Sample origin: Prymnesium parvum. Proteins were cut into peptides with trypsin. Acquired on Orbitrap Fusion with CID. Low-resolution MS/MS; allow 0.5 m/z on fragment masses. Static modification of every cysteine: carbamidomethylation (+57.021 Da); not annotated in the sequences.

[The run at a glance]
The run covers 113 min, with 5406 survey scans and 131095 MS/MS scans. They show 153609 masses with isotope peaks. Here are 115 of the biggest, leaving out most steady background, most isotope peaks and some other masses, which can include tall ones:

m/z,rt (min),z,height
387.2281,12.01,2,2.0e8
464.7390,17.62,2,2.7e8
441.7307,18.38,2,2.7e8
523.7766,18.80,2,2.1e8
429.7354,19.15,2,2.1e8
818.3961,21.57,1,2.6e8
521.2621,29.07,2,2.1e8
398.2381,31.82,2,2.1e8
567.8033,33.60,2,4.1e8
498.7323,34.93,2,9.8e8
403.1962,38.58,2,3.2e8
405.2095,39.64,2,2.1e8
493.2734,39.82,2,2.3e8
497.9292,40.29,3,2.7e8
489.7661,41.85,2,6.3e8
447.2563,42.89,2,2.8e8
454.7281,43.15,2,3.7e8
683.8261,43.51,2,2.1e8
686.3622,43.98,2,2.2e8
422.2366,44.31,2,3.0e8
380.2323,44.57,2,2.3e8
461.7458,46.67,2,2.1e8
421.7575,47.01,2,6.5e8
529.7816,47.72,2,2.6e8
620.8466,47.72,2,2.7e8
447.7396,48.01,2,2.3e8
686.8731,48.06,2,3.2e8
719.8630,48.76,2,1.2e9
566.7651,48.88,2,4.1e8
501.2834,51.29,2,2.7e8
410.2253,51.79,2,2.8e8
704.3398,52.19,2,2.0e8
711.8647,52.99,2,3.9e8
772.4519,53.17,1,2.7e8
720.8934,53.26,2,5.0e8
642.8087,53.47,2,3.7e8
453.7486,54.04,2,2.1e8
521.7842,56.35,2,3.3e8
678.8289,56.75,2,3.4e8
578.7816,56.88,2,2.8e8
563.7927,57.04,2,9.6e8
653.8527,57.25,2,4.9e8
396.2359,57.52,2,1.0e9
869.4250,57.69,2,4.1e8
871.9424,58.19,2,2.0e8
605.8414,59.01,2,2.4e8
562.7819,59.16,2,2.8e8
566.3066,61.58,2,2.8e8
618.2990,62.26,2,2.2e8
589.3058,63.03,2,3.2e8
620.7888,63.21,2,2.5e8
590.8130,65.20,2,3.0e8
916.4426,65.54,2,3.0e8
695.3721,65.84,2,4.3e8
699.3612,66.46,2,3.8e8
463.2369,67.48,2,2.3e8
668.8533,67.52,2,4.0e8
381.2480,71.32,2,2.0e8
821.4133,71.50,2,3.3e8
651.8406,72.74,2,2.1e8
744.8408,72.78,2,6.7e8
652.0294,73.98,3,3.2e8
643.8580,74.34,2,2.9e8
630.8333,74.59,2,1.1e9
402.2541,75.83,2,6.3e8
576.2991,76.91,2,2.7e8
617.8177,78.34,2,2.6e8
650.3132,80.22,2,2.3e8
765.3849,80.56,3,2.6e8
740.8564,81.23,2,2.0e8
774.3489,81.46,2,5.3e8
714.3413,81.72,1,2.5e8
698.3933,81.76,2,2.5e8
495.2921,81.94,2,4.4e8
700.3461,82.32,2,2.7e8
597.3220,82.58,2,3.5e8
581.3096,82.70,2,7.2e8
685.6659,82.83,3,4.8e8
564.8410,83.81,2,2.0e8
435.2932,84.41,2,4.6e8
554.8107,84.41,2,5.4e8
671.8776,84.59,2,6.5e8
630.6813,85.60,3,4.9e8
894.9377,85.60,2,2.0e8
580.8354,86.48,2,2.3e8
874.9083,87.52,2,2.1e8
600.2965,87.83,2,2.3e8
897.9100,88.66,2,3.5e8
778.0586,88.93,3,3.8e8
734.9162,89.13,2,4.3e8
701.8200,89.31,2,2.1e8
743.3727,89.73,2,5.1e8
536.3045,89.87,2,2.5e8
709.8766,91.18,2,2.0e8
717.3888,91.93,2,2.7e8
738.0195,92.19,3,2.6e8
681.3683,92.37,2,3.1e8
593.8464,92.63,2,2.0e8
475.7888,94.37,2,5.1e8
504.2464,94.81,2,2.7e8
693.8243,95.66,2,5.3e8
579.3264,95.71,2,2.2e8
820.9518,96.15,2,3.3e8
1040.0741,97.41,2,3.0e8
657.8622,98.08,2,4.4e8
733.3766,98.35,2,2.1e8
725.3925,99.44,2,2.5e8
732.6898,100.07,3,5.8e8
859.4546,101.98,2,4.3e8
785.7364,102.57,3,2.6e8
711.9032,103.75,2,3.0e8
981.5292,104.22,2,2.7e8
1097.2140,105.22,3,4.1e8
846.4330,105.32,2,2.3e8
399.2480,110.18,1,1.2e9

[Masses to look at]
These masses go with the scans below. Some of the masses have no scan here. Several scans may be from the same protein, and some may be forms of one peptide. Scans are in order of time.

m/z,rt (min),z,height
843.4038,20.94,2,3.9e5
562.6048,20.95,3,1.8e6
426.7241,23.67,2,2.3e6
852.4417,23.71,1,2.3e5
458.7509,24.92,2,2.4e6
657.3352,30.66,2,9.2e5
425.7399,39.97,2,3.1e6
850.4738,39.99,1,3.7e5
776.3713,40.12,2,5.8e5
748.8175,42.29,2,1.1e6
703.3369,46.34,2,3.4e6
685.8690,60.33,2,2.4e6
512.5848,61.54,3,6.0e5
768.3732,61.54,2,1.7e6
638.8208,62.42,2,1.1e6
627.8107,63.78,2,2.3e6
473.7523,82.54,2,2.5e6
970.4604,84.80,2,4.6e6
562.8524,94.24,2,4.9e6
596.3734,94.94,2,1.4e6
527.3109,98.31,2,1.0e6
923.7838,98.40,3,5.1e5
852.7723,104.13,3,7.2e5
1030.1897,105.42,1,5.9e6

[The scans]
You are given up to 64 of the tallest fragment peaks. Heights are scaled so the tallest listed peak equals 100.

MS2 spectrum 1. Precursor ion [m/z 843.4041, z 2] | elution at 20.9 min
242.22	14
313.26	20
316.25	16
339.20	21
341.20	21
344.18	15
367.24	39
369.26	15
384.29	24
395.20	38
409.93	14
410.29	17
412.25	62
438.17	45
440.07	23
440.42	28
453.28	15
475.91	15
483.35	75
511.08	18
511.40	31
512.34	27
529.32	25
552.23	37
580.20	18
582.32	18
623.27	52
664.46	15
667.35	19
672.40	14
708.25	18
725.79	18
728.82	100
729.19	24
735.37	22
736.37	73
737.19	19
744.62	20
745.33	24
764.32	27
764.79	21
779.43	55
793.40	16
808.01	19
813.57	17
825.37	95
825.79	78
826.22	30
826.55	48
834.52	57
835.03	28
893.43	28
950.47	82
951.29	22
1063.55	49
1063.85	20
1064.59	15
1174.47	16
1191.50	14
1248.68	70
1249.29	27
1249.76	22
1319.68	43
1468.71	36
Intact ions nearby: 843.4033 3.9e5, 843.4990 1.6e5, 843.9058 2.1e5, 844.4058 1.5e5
Likeliest peptide: ASAHAGQLGGTATETDAK
Confidence: confident
From: Calponin-homology (CH) domain-containing protein (AB1Y20_010814, A0AB34ISG1)
Fragment matches:
316.25 y3-NH3
339.20 a4
367.24 b4
410.29 a5
438.17 b5
475.91 y10++
623.27 b7
664.46 y6
728.82 y15++
735.37 y7
736.37 b8
737.19 b8 isotope
764.32 y16++
793.40 b9
808.01 y17++
834.52 precursor-H2O++
893.43 y9
950.47 y10
951.29 y10 isotope
1063.55 y11
1191.50 y12
1248.68 y13
1319.68 y14
1468.71 b16

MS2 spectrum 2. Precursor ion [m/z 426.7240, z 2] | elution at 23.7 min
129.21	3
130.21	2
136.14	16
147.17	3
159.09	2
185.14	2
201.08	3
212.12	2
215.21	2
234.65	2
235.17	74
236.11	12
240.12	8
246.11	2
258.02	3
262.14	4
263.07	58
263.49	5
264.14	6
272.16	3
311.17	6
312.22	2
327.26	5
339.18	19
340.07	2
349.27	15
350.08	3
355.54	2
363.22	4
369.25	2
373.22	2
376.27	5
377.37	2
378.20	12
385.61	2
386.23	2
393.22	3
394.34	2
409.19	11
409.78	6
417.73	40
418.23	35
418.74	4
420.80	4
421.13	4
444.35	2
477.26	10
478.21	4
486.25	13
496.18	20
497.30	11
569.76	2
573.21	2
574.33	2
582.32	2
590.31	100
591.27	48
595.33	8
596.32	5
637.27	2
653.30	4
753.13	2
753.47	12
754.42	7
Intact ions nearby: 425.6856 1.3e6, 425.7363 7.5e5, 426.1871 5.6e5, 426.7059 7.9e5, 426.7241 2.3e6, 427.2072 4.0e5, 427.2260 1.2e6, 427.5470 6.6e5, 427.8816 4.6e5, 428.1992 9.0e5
Likeliest peptide: VYLNTDK
Confidence: confident
From: MIR domain-containing protein (AB1Y20_000761, A0AB34K5R9)
Fragment matches:
129.21 y1-H2O
136.14 imm. Y
147.17 y1
235.17 a2
262.14 y2
263.07 b2
363.22 y3
376.27 b3
377.37 b3 isotope
417.73 precursor-H2O++
477.26 y4
478.21 y4 isotope
574.33 b5-NH3
590.31 y5
753.47 y6
754.42 y6 isotope

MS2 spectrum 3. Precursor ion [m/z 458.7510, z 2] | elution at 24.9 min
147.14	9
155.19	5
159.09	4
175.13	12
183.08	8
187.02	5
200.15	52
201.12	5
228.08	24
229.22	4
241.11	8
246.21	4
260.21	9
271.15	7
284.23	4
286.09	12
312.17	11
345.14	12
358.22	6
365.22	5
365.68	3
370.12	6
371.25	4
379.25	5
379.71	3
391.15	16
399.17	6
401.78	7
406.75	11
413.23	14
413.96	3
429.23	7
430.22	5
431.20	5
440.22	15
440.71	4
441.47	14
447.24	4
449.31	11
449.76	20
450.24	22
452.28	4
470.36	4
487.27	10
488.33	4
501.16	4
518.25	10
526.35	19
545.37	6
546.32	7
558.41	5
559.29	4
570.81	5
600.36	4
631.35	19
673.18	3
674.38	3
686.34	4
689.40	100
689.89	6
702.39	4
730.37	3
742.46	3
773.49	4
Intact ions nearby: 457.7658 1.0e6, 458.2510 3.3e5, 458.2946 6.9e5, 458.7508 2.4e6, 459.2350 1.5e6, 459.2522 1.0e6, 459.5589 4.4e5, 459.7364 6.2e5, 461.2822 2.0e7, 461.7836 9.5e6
Likeliest peptide: NIYLTHR
Confidence: confident
From: MIR domain-containing protein (AB1Y20_000761, A0AB34K5R9)
Fragment matches:
175.13 y1
200.15 a2
228.08 b2
312.17 y2
345.14 y5++
391.15 b3
413.23 y3
449.76 precursor-H2O++
487.27 b4-NH3
488.33 b4-NH3 isotope
526.35 y4
689.40 y5
742.46 b6

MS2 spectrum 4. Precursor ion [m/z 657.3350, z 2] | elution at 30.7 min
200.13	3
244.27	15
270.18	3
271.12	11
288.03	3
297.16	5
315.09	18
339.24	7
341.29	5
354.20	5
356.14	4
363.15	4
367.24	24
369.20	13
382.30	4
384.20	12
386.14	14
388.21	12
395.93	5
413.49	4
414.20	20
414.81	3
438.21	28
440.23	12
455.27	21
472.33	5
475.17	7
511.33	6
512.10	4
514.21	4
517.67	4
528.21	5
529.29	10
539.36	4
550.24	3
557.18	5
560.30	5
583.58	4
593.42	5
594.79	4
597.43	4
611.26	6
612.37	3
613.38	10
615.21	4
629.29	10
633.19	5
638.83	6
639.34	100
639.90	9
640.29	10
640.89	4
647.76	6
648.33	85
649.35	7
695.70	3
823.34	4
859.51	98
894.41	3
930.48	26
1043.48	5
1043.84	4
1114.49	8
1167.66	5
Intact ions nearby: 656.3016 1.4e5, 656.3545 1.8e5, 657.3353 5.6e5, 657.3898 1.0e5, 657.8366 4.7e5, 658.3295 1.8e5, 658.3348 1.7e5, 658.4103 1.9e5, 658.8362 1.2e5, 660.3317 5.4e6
Likeliest peptide: QAALAPESASPSGK
Confidence: confident
From: Calponin-homology (CH) domain-containing protein (AB1Y20_010814, A0AB34ISG1)
Fragment matches:
200.13 b2
271.12 b3
356.14 a4
367.24 b4-NH3
384.20 b4
388.21 y4
438.21 b5-NH3
455.27 b5
475.17 y5
528.21 y6-H2O
529.29 y6-NH3
593.42 y13++
615.21 y7-H2O
648.33 precursor-H2O++
859.51 y9
930.48 y10
1043.48 y11
1114.49 y12

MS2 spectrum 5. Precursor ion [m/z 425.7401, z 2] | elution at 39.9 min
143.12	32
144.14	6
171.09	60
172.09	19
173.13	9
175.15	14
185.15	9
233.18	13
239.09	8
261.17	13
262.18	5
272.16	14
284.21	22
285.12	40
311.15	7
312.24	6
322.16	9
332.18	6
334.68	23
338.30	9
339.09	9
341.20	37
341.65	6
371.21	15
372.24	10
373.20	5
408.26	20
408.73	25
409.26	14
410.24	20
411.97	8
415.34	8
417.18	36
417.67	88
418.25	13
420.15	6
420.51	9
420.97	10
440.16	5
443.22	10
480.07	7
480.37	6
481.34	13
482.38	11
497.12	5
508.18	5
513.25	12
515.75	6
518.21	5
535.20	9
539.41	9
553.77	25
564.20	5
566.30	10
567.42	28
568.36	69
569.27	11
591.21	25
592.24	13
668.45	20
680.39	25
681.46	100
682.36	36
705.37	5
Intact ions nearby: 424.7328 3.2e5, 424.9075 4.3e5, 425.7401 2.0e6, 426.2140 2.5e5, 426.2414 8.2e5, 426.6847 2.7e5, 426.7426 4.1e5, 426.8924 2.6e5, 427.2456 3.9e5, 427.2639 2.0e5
Likeliest peptide: AVLSAAYR
Confidence: confident
From: MIR domain-containing protein (AB1Y20_000761, A0AB34K5R9)
Fragment matches:
143.12 a2
171.09 b2
175.15 y1
284.21 b3
338.30 y2
371.21 b4
409.26 y3
417.18 precursor-H2O++
480.37 y4
513.25 b6
567.42 y5
680.39 y6

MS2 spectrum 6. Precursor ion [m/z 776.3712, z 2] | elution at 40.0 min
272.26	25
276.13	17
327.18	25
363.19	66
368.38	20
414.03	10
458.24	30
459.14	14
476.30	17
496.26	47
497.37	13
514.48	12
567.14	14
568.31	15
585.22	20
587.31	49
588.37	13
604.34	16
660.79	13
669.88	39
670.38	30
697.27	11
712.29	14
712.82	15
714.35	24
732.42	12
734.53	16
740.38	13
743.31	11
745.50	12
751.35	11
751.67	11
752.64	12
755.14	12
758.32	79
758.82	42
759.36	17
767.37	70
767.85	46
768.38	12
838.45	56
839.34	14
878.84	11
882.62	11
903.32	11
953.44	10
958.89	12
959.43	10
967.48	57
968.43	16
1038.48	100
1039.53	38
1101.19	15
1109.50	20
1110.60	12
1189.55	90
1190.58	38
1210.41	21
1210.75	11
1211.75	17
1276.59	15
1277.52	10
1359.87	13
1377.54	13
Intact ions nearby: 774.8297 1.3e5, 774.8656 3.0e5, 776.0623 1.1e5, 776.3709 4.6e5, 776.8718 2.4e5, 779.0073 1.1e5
Likeliest peptide: NVQTAAESM(ox)QLSTR
Confidence: confident
From: MIR domain-containing protein (AB1Y20_000761, A0AB34K5R9)
Fragment matches:
276.13 y2
363.19 y3
458.24 y4-H2O
476.30 y4
496.26 b5-H2O
497.37 b5-H2O isotope
568.31 b6-NH3
585.22 b6
587.31 y5-NH3
588.37 y5-NH3 isotope
604.34 y5
669.88 y12++
697.27 b7-NH3
714.35 b7
751.35 y6
767.37 precursor-H2O++
838.45 y7
839.34 y7 isotope
967.48 y8
968.43 y8 isotope
1038.48 y9
1039.53 y9 isotope
1109.50 y10
1110.60 y10 isotope
1189.55 b11
1190.58 b11 isotope
1276.59 b12
1277.52 b12 isotope
1377.54 b13

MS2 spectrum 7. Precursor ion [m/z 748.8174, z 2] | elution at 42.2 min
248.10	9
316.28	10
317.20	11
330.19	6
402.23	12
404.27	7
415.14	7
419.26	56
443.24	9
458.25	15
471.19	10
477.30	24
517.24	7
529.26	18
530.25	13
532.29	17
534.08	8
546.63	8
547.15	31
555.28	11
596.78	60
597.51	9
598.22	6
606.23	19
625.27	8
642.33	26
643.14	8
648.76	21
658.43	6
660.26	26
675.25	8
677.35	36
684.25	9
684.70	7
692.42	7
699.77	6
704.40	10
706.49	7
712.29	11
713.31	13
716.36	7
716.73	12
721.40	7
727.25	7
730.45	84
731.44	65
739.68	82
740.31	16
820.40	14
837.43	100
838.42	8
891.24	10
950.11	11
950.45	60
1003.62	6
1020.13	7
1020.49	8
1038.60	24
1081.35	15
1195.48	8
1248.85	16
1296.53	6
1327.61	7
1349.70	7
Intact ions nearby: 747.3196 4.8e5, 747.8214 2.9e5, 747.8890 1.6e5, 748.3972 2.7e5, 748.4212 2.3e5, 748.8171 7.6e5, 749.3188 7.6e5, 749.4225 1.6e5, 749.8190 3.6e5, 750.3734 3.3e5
Likeliest peptide: AETNMLCAENESK
Confidence: confident
From: Calponin-homology (CH) domain-containing protein (AB1Y20_010814, A0AB34ISG1)
Fragment matches:
330.19 y6-H2O++
419.26 y7++
477.30 y4
529.26 b5-H2O
547.15 b5
598.22 y10++
606.23 y5
642.33 b6-H2O
643.14 b6-H2O isotope
648.76 y11++
660.26 b6
677.35 y6
713.31 y12++
739.68 precursor-H2O++
820.40 b7
837.43 y7
838.42 y7 isotope
891.24 b8
950.45 y8
1020.49 b9
1081.35 y9
1195.48 y10
1296.53 y11

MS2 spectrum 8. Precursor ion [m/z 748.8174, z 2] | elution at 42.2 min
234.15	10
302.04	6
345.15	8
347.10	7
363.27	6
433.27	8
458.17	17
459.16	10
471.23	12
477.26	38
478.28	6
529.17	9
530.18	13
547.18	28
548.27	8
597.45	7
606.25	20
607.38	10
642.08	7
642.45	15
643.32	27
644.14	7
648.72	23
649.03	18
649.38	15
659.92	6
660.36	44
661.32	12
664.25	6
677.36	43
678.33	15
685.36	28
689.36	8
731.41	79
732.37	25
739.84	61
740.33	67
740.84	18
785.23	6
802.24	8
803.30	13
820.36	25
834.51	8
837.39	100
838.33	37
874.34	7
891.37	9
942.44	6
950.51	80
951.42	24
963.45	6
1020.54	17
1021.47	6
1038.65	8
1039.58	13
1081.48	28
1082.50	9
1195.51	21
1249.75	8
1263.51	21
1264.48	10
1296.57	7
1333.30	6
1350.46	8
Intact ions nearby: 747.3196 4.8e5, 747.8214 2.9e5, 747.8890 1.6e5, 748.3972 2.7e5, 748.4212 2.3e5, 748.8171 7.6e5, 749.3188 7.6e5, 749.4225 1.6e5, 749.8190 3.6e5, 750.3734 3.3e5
The same precursor as scan 7 and at about the same time. Recurring here: that scan's y5, y6, y7, y8, y9, y10, y11 and y11++.
Likeliest peptide: AETNMLCAENESK
Confidence: confident
From: Calponin-homology (CH) domain-containing protein (AB1Y20_010814, A0AB34ISG1)
Fragment matches:
234.15 y2
302.04 b3
345.15 y3-H2O
363.27 y3
477.26 y4
478.28 y4 isotope
529.17 b5-H2O
530.18 b5-NH3
547.18 b5
548.27 b5 isotope
606.25 y5
607.38 y5 isotope
643.32 b6-NH3
644.14 b6-NH3 isotope
648.72 y11++
660.36 b6
661.32 b6 isotope
677.36 y6
678.33 y6 isotope
739.84 precursor-H2O++
802.24 b7-H2O
803.30 b7-NH3
820.36 b7
837.39 y7
838.33 y7 isotope
874.34 b8-NH3
891.37 b8
950.51 y8
951.42 y8 isotope
1020.54 b9
1021.47 b9 isotope
1081.48 y9
1082.50 y9 isotope
1195.51 y10
1263.51 b11
1264.48 b11 isotope
1296.57 y11
1350.46 b12

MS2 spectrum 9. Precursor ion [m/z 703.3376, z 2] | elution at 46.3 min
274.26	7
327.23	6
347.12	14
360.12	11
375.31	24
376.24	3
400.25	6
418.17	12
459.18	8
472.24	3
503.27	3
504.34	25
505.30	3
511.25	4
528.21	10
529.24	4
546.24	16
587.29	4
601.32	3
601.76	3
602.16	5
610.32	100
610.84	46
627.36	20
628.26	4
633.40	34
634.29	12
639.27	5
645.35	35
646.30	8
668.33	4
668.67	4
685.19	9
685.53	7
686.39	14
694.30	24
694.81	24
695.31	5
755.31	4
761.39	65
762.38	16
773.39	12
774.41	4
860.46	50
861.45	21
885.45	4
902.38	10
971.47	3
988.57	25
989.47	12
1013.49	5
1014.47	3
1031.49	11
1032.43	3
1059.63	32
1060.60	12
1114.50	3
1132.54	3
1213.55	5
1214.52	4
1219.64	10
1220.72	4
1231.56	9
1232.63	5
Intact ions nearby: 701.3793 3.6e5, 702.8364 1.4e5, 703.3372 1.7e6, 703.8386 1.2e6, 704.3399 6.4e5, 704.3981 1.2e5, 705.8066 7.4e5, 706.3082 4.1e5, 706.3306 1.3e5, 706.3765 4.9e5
Likeliest peptide: SVCAQVQEETVR
Confidence: confident
From: MIR domain-containing protein (AB1Y20_000761, A0AB34K5R9)
Fragment matches:
274.26 y2
347.12 b3
375.31 y3
376.24 y3 isotope
400.25 b4-H2O
418.17 b4
504.34 y4
505.30 y4 isotope
528.21 b5-H2O
546.24 b5
610.32 y10++
627.36 b6-H2O
633.40 y5
634.29 y5 isotope
645.35 b6
646.30 b6 isotope
694.30 precursor-H2O++
755.31 b7-H2O
761.39 y6
762.38 y6 isotope
773.39 b7
774.41 b7 isotope
860.46 y7
861.45 y7 isotope
885.45 b8-NH3
902.38 b8
971.47 y8-NH3
988.57 y8
989.47 y8 isotope
1013.49 b9-H2O
1031.49 b9
1032.43 b9 isotope
1059.63 y9
1060.60 y9 isotope
1114.50 b10-H2O
1132.54 b10
1213.55 b11-H2O
1219.64 y10
1220.72 y10 isotope
1231.56 b11
1232.63 b11 isotope

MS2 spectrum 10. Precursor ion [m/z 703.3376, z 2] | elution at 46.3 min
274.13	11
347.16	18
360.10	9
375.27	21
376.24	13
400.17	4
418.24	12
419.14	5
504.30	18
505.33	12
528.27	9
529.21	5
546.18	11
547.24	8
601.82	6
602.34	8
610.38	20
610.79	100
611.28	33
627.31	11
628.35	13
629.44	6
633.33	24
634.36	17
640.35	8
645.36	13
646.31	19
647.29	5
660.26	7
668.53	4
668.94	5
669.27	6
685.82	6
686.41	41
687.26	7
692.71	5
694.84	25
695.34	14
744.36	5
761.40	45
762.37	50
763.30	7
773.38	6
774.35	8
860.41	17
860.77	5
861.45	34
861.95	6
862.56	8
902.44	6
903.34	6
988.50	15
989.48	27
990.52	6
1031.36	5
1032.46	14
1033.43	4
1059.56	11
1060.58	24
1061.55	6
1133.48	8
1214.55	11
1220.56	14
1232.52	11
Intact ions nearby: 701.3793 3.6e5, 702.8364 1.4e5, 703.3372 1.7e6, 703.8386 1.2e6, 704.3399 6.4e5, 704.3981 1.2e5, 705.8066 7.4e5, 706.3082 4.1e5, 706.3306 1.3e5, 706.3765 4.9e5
The same precursor as scan 9 and at about the same time. Shared peaks include that scan's y3, y4, y5, y6, y7, y8, y9 and y10++.
Likeliest peptide: SVCAQVQEETVR
Confidence: confident
From: MIR domain-containing protein (AB1Y20_000761, A0AB34K5R9)
Fragment matches:
274.13 y2
347.16 b3
375.27 y3
400.17 b4-H2O
418.24 b4
504.30 y4
528.27 b5-H2O
546.18 b5
610.38 y10++
627.31 b6-H2O
628.35 b6-NH3
629.44 b6-NH3 isotope
633.33 y5
645.36 b6
744.36 y6-NH3
761.40 y6
773.38 b7
860.41 y7
902.44 b8
988.50 y8
1031.36 b9
1059.56 y9
1214.55 b11-NH3

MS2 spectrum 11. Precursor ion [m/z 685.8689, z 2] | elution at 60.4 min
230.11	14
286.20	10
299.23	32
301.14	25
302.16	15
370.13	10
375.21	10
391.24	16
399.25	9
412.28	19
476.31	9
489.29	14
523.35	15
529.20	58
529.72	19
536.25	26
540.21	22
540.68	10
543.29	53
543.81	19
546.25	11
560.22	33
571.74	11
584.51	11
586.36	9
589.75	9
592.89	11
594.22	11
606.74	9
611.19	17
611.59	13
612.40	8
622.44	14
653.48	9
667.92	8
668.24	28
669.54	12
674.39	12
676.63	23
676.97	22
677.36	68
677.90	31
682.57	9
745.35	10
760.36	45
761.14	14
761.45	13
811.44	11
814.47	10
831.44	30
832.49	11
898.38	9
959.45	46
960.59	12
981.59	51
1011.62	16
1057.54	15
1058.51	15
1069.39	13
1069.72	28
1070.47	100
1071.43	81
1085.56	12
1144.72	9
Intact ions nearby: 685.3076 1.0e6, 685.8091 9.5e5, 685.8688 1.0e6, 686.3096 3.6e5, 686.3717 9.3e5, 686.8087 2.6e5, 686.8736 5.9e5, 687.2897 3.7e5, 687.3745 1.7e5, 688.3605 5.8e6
Likeliest peptide: LGQLQAAEANSLR
Confidence: confident
From: Calponin-homology (CH) domain-containing protein (AB1Y20_010814, A0AB34ISG1)
Fragment matches:
299.23 b3
375.21 y3
412.28 b4
489.29 y4
523.35 b5-NH3
540.21 b5
543.29 y5-NH3
560.22 y5
594.22 b6-NH3
611.19 b6
676.97 precursor-H2O++
760.36 y7
811.44 b8
831.44 y8
832.49 y8 isotope
959.45 y9
960.59 y9 isotope

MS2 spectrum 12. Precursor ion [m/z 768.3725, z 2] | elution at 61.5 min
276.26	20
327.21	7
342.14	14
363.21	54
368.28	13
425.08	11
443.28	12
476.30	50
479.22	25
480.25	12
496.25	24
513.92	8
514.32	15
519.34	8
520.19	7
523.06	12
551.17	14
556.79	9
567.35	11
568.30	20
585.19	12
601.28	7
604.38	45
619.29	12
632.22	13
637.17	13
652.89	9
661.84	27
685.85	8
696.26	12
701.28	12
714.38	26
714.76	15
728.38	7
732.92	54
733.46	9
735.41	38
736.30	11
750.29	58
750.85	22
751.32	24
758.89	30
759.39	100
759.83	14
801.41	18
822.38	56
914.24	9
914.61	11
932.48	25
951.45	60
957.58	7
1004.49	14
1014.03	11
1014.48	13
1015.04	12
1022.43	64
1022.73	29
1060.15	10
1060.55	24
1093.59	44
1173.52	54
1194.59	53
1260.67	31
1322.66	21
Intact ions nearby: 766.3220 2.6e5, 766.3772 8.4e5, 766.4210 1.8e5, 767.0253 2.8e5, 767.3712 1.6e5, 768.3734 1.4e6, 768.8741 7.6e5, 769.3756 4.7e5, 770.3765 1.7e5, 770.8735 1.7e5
Against scan 6, the neutral mass is about 16.00 Da lighter. The peaks in common include scan 6's b6, b7, y2, y3, y4 and y5. Shifted by that mass: scan 6's b11 to 1173.52, b12 to 1260.67, y6 to 735.41, y7 to 822.38, y8 to 951.45.
Likeliest peptide: NVQTAAESMQLSTR
Confidence: confident
From: MIR domain-containing protein (AB1Y20_000761, A0AB34K5R9)
Fragment matches:
276.26 y2
342.14 b3
363.21 y3
443.28 b4
476.30 y4
496.25 b5-H2O
514.32 b5
567.35 b6-H2O
568.30 b6-NH3
585.19 b6
604.38 y5
661.84 y12++
696.26 b7-H2O
714.38 b7
735.41 y6
736.30 y6 isotope
759.39 precursor-H2O++
801.41 b8
822.38 y7
932.48 b9
951.45 y8
1004.49 y9-H2O
1022.43 y9
1060.55 b10
1093.59 y10
1173.52 b11
1194.59 y11
1260.67 b12
1322.66 y12

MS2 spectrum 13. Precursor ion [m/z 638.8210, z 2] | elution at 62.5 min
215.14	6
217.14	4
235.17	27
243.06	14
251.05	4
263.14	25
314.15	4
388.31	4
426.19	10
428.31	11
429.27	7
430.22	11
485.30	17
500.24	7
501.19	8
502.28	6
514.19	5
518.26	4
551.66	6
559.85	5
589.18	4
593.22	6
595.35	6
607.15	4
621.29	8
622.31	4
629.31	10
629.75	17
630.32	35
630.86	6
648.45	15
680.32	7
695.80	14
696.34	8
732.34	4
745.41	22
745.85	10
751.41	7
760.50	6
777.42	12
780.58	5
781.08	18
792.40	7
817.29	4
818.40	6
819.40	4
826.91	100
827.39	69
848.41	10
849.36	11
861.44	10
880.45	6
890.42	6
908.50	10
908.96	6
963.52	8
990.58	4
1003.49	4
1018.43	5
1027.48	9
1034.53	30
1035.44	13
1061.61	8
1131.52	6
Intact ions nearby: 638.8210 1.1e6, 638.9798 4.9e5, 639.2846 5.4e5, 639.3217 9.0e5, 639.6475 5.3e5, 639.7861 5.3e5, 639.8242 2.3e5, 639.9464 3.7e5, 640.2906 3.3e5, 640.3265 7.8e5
Likeliest peptide: LEADAEYGPLAK
Confidence: confident
From: Calponin-homology (CH) domain-containing protein (AB1Y20_010814, A0AB34ISG1)
Fragment matches:
215.14 a2
243.06 b2
314.15 b3
428.31 y4
485.30 y5
500.24 b5
629.31 b6
630.32 precursor-H2O++
648.45 y6
777.42 y7
792.40 b7
848.41 y8
849.36 b8
963.52 y9
1034.53 y10
1035.44 y10 isotope

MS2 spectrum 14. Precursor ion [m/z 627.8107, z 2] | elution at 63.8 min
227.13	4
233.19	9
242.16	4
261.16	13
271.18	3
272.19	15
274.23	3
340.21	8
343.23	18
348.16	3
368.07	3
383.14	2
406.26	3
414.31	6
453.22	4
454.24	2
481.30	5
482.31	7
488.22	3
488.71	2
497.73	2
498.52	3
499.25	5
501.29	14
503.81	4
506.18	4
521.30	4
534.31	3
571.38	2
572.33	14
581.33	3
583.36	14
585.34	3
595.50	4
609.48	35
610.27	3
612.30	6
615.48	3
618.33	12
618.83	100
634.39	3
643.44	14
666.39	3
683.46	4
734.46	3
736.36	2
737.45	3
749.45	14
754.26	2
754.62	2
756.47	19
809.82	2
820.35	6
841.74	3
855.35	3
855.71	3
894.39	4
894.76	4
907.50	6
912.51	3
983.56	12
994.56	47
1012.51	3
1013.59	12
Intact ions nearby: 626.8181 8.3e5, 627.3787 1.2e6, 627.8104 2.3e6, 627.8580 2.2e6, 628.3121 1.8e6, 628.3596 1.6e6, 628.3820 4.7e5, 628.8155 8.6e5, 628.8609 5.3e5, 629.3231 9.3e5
Likeliest peptide: LFSSADLDTASK
Confidence: confident
From: MIR domain-containing protein (AB1Y20_000761, A0AB34K5R9)
Fragment matches:
233.19 a2
261.16 b2
348.16 b3
406.26 y4
488.22 b5-H2O
521.30 y5
618.83 precursor-H2O++
634.39 y6
734.46 b7
749.45 y7
907.50 y9
994.56 y10

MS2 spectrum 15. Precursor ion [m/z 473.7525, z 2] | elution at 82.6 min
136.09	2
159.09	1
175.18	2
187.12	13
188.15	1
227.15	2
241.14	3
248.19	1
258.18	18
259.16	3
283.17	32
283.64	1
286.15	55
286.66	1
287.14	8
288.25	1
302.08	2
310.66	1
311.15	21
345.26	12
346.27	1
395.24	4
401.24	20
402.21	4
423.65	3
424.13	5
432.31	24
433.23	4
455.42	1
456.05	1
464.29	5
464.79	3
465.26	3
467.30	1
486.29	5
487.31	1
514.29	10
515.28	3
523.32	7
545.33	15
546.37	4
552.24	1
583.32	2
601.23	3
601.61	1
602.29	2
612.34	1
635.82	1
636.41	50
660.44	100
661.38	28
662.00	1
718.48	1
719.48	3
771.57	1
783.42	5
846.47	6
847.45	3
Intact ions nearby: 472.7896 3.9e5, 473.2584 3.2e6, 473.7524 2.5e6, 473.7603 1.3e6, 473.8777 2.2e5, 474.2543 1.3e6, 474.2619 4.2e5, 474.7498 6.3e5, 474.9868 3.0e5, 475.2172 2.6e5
Likeliest peptide: YFLQFTK
Confidence: confident
From: MIR domain-containing protein (AB1Y20_000761, A0AB34K5R9)
Fragment matches:
248.19 y2
283.17 a2
311.15 b2
395.24 y3
424.13 b3
464.79 precursor-H2O++
523.32 y4
636.41 y5

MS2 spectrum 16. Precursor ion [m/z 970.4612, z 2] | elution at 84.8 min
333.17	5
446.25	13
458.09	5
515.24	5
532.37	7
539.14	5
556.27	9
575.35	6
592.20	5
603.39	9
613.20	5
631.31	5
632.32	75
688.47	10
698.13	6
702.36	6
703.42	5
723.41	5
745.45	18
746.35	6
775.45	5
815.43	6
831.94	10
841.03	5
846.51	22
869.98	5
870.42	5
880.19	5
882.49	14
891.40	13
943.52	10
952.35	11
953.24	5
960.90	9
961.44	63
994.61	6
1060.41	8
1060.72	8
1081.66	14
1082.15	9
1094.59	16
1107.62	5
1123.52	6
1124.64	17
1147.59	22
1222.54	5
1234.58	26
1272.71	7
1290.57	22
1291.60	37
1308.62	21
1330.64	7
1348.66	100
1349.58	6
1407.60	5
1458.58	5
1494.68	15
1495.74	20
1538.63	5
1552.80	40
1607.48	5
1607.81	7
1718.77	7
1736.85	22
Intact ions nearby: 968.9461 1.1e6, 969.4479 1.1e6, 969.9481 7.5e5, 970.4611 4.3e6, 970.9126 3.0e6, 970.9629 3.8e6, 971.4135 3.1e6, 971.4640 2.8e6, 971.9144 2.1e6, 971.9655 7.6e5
Likeliest peptide: ASTQGFGGSSVDTIGELEGK
Confidence: confident
From: MIR domain-containing protein (AB1Y20_000761, A0AB34K5R9)
Fragment matches:
333.17 y3
446.25 y4
592.20 b6
631.31 b7-H2O
632.32 y6
745.45 y7
746.35 y7 isotope
775.45 b9-H2O
831.94 y17-H2O++
841.03 y17++
846.51 y8
882.49 y18-H2O++
891.40 y18++
943.52 y9-H2O
1060.72 y10
1094.59 b12
1147.59 y11
1234.58 y12
1290.57 b14-H2O
1291.60 y13
1308.62 b14
1330.64 y14-H2O
1348.66 y14
1349.58 y14 isotope
1494.68 b16
1495.74 y15
1552.80 y16
1607.81 b17
1718.77 b18-H2O
1736.85 b18

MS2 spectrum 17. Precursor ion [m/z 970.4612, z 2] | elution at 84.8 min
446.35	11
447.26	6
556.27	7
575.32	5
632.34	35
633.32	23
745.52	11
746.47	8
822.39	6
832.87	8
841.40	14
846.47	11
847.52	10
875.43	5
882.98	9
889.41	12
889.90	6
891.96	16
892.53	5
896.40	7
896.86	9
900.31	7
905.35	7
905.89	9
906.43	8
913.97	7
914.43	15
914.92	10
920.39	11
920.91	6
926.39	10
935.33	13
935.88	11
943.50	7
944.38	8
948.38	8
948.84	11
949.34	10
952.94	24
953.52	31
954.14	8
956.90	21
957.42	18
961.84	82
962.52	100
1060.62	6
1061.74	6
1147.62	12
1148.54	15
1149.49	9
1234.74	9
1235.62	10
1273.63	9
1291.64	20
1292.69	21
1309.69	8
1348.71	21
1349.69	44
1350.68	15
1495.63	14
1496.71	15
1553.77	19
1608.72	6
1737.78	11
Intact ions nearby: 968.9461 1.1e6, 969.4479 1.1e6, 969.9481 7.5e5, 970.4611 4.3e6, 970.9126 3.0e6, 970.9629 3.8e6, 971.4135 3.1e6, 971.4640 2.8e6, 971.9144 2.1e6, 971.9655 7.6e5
The same precursor as scan 16 and at about the same time. Shared peaks include that scan's y8, y10, y11, y12, y13, y14, y15 and y17++.
Likeliest peptide: ASTQGFGGSSVDTIGELEGK
Confidence: confident
From: MIR domain-containing protein (AB1Y20_000761, A0AB34K5R9)
Fragment matches:
446.35 y4
632.34 y6
745.52 y7
841.40 y17++
846.47 y8
935.33 y19++
943.50 y9-H2O
944.38 y9-NH3
961.84 precursor-H2O++
1060.62 y10
1147.62 y11
1234.74 y12
1273.63 y13-H2O
1291.64 y13
1348.71 y14
1495.63 y15
1496.71 y15 isotope

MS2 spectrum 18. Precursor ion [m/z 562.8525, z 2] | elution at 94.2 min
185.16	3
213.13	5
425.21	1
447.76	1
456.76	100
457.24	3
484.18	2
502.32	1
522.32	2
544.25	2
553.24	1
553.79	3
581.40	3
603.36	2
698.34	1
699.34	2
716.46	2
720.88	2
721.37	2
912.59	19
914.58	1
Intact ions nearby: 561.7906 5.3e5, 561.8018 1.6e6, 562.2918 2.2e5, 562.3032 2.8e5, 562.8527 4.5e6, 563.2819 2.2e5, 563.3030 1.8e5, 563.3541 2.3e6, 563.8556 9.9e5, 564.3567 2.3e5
Likeliest peptide: LVPVLTDIVR
Confidence: probable
From: MIR domain-containing protein (AB1Y20_000761, A0AB34K5R9)
Fragment matches:
185.16 a2
213.13 b2
456.76 y8++
502.32 y4
553.79 precursor-H2O++
603.36 y5
699.34 y6-NH3
721.37 b7-NH3
912.59 y8

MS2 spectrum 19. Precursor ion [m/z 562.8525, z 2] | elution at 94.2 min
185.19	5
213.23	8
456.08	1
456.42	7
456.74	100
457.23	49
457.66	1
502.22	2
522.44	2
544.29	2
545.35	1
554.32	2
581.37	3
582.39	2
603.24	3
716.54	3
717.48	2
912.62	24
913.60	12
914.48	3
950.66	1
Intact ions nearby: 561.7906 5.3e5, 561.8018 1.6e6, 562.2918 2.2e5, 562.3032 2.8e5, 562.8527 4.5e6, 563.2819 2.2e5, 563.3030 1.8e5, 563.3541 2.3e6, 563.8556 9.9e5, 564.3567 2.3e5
Same precursor as scan 18 and at about the same time. Recurring here: scan 18's b2, y8 and y8++.
Likeliest peptide: LVPVLTDIVR
Confidence: confident
From: MIR domain-containing protein (AB1Y20_000761, A0AB34K5R9)
Fragment matches:
185.19 a2
213.23 b2
456.74 y8++
522.44 b5
716.54 y6
912.62 y8
913.60 y8 isotope
950.66 b9

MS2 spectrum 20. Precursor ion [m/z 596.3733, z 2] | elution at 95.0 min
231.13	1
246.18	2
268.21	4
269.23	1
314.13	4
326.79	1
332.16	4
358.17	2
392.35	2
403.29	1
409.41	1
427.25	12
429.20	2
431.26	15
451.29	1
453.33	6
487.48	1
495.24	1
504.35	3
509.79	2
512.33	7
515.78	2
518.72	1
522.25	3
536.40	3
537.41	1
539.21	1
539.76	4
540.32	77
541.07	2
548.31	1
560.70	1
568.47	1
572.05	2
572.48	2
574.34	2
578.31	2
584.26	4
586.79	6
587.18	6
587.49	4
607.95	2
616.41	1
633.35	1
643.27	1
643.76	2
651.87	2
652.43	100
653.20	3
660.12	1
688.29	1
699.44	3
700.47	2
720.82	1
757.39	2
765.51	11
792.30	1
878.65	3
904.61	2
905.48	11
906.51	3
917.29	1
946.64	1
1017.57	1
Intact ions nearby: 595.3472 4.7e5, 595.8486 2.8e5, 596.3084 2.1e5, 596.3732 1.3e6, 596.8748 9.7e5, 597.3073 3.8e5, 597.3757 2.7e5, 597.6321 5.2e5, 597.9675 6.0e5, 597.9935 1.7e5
Likeliest peptide: LAELLPPLVAR
Confidence: confident
From: Calponin-homology (CH) domain-containing protein (AB1Y20_010814, A0AB34ISG1)
Fragment matches:
314.13 b3
427.25 b4
431.26 y8-NH3++ or y8-H2O++
504.35 y9++
512.33 a5
522.25 b5-H2O
539.76 y10++
540.32 b5
587.49 precursor-H2O++
652.43 y6
765.51 y7
878.65 y8

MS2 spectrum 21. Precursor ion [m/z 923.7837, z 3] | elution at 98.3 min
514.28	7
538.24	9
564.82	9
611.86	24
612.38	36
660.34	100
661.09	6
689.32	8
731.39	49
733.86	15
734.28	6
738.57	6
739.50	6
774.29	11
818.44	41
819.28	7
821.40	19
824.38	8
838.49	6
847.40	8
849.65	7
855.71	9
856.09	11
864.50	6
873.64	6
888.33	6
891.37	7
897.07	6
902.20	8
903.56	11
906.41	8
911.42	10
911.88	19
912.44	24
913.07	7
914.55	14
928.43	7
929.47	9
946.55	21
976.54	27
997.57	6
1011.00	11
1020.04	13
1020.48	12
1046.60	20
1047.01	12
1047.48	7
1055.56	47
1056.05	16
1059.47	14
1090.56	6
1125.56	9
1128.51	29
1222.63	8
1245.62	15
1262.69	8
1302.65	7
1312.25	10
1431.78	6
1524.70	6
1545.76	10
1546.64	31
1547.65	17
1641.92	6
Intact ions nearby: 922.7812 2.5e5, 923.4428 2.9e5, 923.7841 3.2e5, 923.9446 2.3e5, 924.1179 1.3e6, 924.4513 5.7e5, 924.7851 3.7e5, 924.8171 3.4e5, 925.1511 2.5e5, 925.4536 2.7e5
Likeliest peptide: RPSLQGQTEMPIGEWLQSAPSDDVK
Confidence: probable
From: MIR domain-containing protein (AB1Y20_000761, A0AB34K5R9)
Fragment matches:
564.82 b10++
660.34 y6
661.09 b12-H2O++
731.39 y7
818.44 y8
819.28 y8 isotope
821.40 y15++
847.40 b15-NH3++ or b15-H2O++
856.09 b15++
903.56 b16-H2O++
912.44 b16++
928.43 y9-H2O
929.47 y9-NH3
946.55 y9
976.54 b17++
997.57 b9
1011.00 b18-H2O++
1020.04 b18++
1046.60 b19-H2O++
1055.56 b19++
1059.47 y10
1128.51 b10
1245.62 y11
1262.69 b23++
1312.25 b24++
1431.78 y13
1524.70 b14
1641.92 y15

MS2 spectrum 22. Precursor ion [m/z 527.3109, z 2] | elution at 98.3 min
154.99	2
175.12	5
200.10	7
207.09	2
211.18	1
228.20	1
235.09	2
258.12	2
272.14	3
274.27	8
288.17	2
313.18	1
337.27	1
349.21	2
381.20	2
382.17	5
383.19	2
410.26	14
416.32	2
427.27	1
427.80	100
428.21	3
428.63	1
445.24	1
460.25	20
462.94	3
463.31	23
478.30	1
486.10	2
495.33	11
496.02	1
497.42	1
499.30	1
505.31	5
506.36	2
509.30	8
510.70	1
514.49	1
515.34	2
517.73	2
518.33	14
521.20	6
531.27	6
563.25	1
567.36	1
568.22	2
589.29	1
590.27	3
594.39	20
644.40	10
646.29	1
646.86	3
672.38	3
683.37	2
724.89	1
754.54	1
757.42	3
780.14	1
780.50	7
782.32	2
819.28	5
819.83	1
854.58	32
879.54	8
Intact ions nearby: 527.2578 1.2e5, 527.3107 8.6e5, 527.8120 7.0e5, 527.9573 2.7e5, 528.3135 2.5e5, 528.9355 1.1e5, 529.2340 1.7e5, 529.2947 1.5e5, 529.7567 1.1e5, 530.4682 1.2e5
Likeliest peptide: GAAPLLAWVR
Confidence: confident
From: Calponin-homology (CH) domain-containing protein (AB1Y20_010814, A0AB34ISG1)
Fragment matches:
175.12 y1
200.10 b3
274.27 y2
410.26 b5
427.80 y7++
460.25 y3
463.31 y8++
495.33 a6
505.31 b6-H2O
506.36 b6-H2O isotope
518.33 precursor-H2O++
531.27 y4
594.39 b7
644.40 y5
757.42 y6
780.50 b8
854.58 y7
879.54 b9

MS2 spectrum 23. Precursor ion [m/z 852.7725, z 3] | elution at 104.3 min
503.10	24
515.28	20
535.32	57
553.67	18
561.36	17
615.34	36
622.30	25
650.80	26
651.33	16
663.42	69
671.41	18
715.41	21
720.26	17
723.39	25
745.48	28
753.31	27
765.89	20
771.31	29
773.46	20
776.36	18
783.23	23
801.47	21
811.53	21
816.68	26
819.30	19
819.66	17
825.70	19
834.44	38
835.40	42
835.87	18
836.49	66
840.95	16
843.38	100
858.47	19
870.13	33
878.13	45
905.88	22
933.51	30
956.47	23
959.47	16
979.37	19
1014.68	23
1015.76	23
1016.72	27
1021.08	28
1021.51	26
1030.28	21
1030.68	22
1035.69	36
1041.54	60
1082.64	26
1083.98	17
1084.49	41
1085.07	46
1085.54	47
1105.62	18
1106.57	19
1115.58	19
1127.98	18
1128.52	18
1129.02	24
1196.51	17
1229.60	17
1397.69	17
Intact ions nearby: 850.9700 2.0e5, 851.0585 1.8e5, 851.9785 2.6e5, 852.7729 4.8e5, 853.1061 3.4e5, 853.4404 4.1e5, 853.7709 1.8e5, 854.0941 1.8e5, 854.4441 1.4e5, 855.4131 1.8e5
Likeliest peptide: LDASQEELQQLAAKPGM(ox)LLAEGAR as its M+1 isotope
Confidence: probable
Close rivals: LDASQEELQQLAAKP(ox)GMLLAEGAR as its M+1 isotope - unlikely
Positional isomers that this scan does not fully resolve.
From: MIR domain-containing protein (AB1Y20_000761, A0AB34K5R9)
Fragment matches for the leading candidate:
503.10 y5
515.28 b5
615.34 y12++
650.80 y13++
771.31 y15++
773.46 b7
835.40 y16++
858.47 y8-H2O or a8
933.51 y9
956.47 y18++
1021.08 y19++
1030.68 y10
1085.54 y20++
1129.02 y21++
1229.60 y12
1397.69 b13

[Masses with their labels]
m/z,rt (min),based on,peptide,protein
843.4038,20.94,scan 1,ASAHAGQLGGTATETDAK,Calponin-homology (CH) domain-containing protein (A0AB34ISG1)
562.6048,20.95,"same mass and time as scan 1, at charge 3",ASAHAGQLGGTATETDAK,Calponin-homology (CH) domain-containing protein (A0AB34ISG1)
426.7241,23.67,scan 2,VYLNTDK,MIR domain-containing protein (A0AB34K5R9)
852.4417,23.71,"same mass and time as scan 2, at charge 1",VYLNTDK,MIR domain-containing protein (A0AB34K5R9)
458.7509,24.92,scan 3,NIYLTHR,MIR domain-containing protein (A0AB34K5R9)
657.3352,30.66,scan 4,QAALAPESASPSGK,Calponin-homology (CH) domain-containing protein (A0AB34ISG1)
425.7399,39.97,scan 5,AVLSAAYR,MIR domain-containing protein (A0AB34K5R9)
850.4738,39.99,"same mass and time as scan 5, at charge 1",AVLSAAYR,MIR domain-containing protein (A0AB34K5R9)
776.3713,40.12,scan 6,NVQTAAESM(ox)QLSTR,MIR domain-containing protein (A0AB34K5R9)
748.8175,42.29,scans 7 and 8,AETNMLCAENESK,Calponin-homology (CH) domain-containing protein (A0AB34ISG1)
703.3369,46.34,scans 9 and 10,SVCAQVQEETVR,MIR domain-containing protein (A0AB34K5R9)
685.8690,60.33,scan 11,LGQLQAAEANSLR,Calponin-homology (CH) domain-containing protein (A0AB34ISG1)
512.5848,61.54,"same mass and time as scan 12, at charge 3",NVQTAAESMQLSTR,MIR domain-containing protein (A0AB34K5R9)
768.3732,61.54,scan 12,NVQTAAESMQLSTR,MIR domain-containing protein (A0AB34K5R9)
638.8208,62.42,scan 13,LEADAEYGPLAK,Calponin-homology (CH) domain-containing protein (A0AB34ISG1)
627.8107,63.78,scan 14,LFSSADLDTASK,MIR domain-containing protein (A0AB34K5R9)
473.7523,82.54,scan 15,YFLQFTK,MIR domain-containing protein (A0AB34K5R9)
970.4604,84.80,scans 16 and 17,ASTQGFGGSSVDTIGELEGK,MIR domain-containing protein (A0AB34K5R9)
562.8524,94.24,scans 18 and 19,LVPVLTDIVR,MIR domain-containing protein (A0AB34K5R9)
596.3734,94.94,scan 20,LAELLPPLVAR,Calponin-homology (CH) domain-containing protein (A0AB34ISG1)
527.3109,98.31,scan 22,GAAPLLAWVR,Calponin-homology (CH) domain-containing protein (A0AB34ISG1)
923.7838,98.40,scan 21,RPSLQGQTEMPIGEWLQSAPSDDVK,MIR domain-containing protein (A0AB34K5R9)
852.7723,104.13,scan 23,LDASQEELQQLAAKPGM(ox)LLAEGAR as its M+1 isotope (site uncertain),MIR domain-containing protein (A0AB34K5R9)
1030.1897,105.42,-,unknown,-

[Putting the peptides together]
- Scans 1, 4, 7, 8, 11, 13, 20 and 22: 7 peptides of Calponin-homology (CH) domain-containing protein (AB1Y20_010814, A0AB34ISG1). These scans cover residues 489-506, 588-600, 707-719, 731-741, 762-771, 774-787 and 950-961 of its 1544 residues.
- Scans 2, 3, 5, 6, 9, 10, 12, 14, 15, 16, 17, 18, 19, 21 and 23: 11 peptides of MIR domain-containing protein (AB1Y20_000761, A0AB34K5R9). These scans cover residues 166-172, 226-245, 394-400, 469-480, 631-655, 738-751, 966-989, 999-1008, 1133-1139, 1265-1272 and 1323-1334 of its 2629 residues.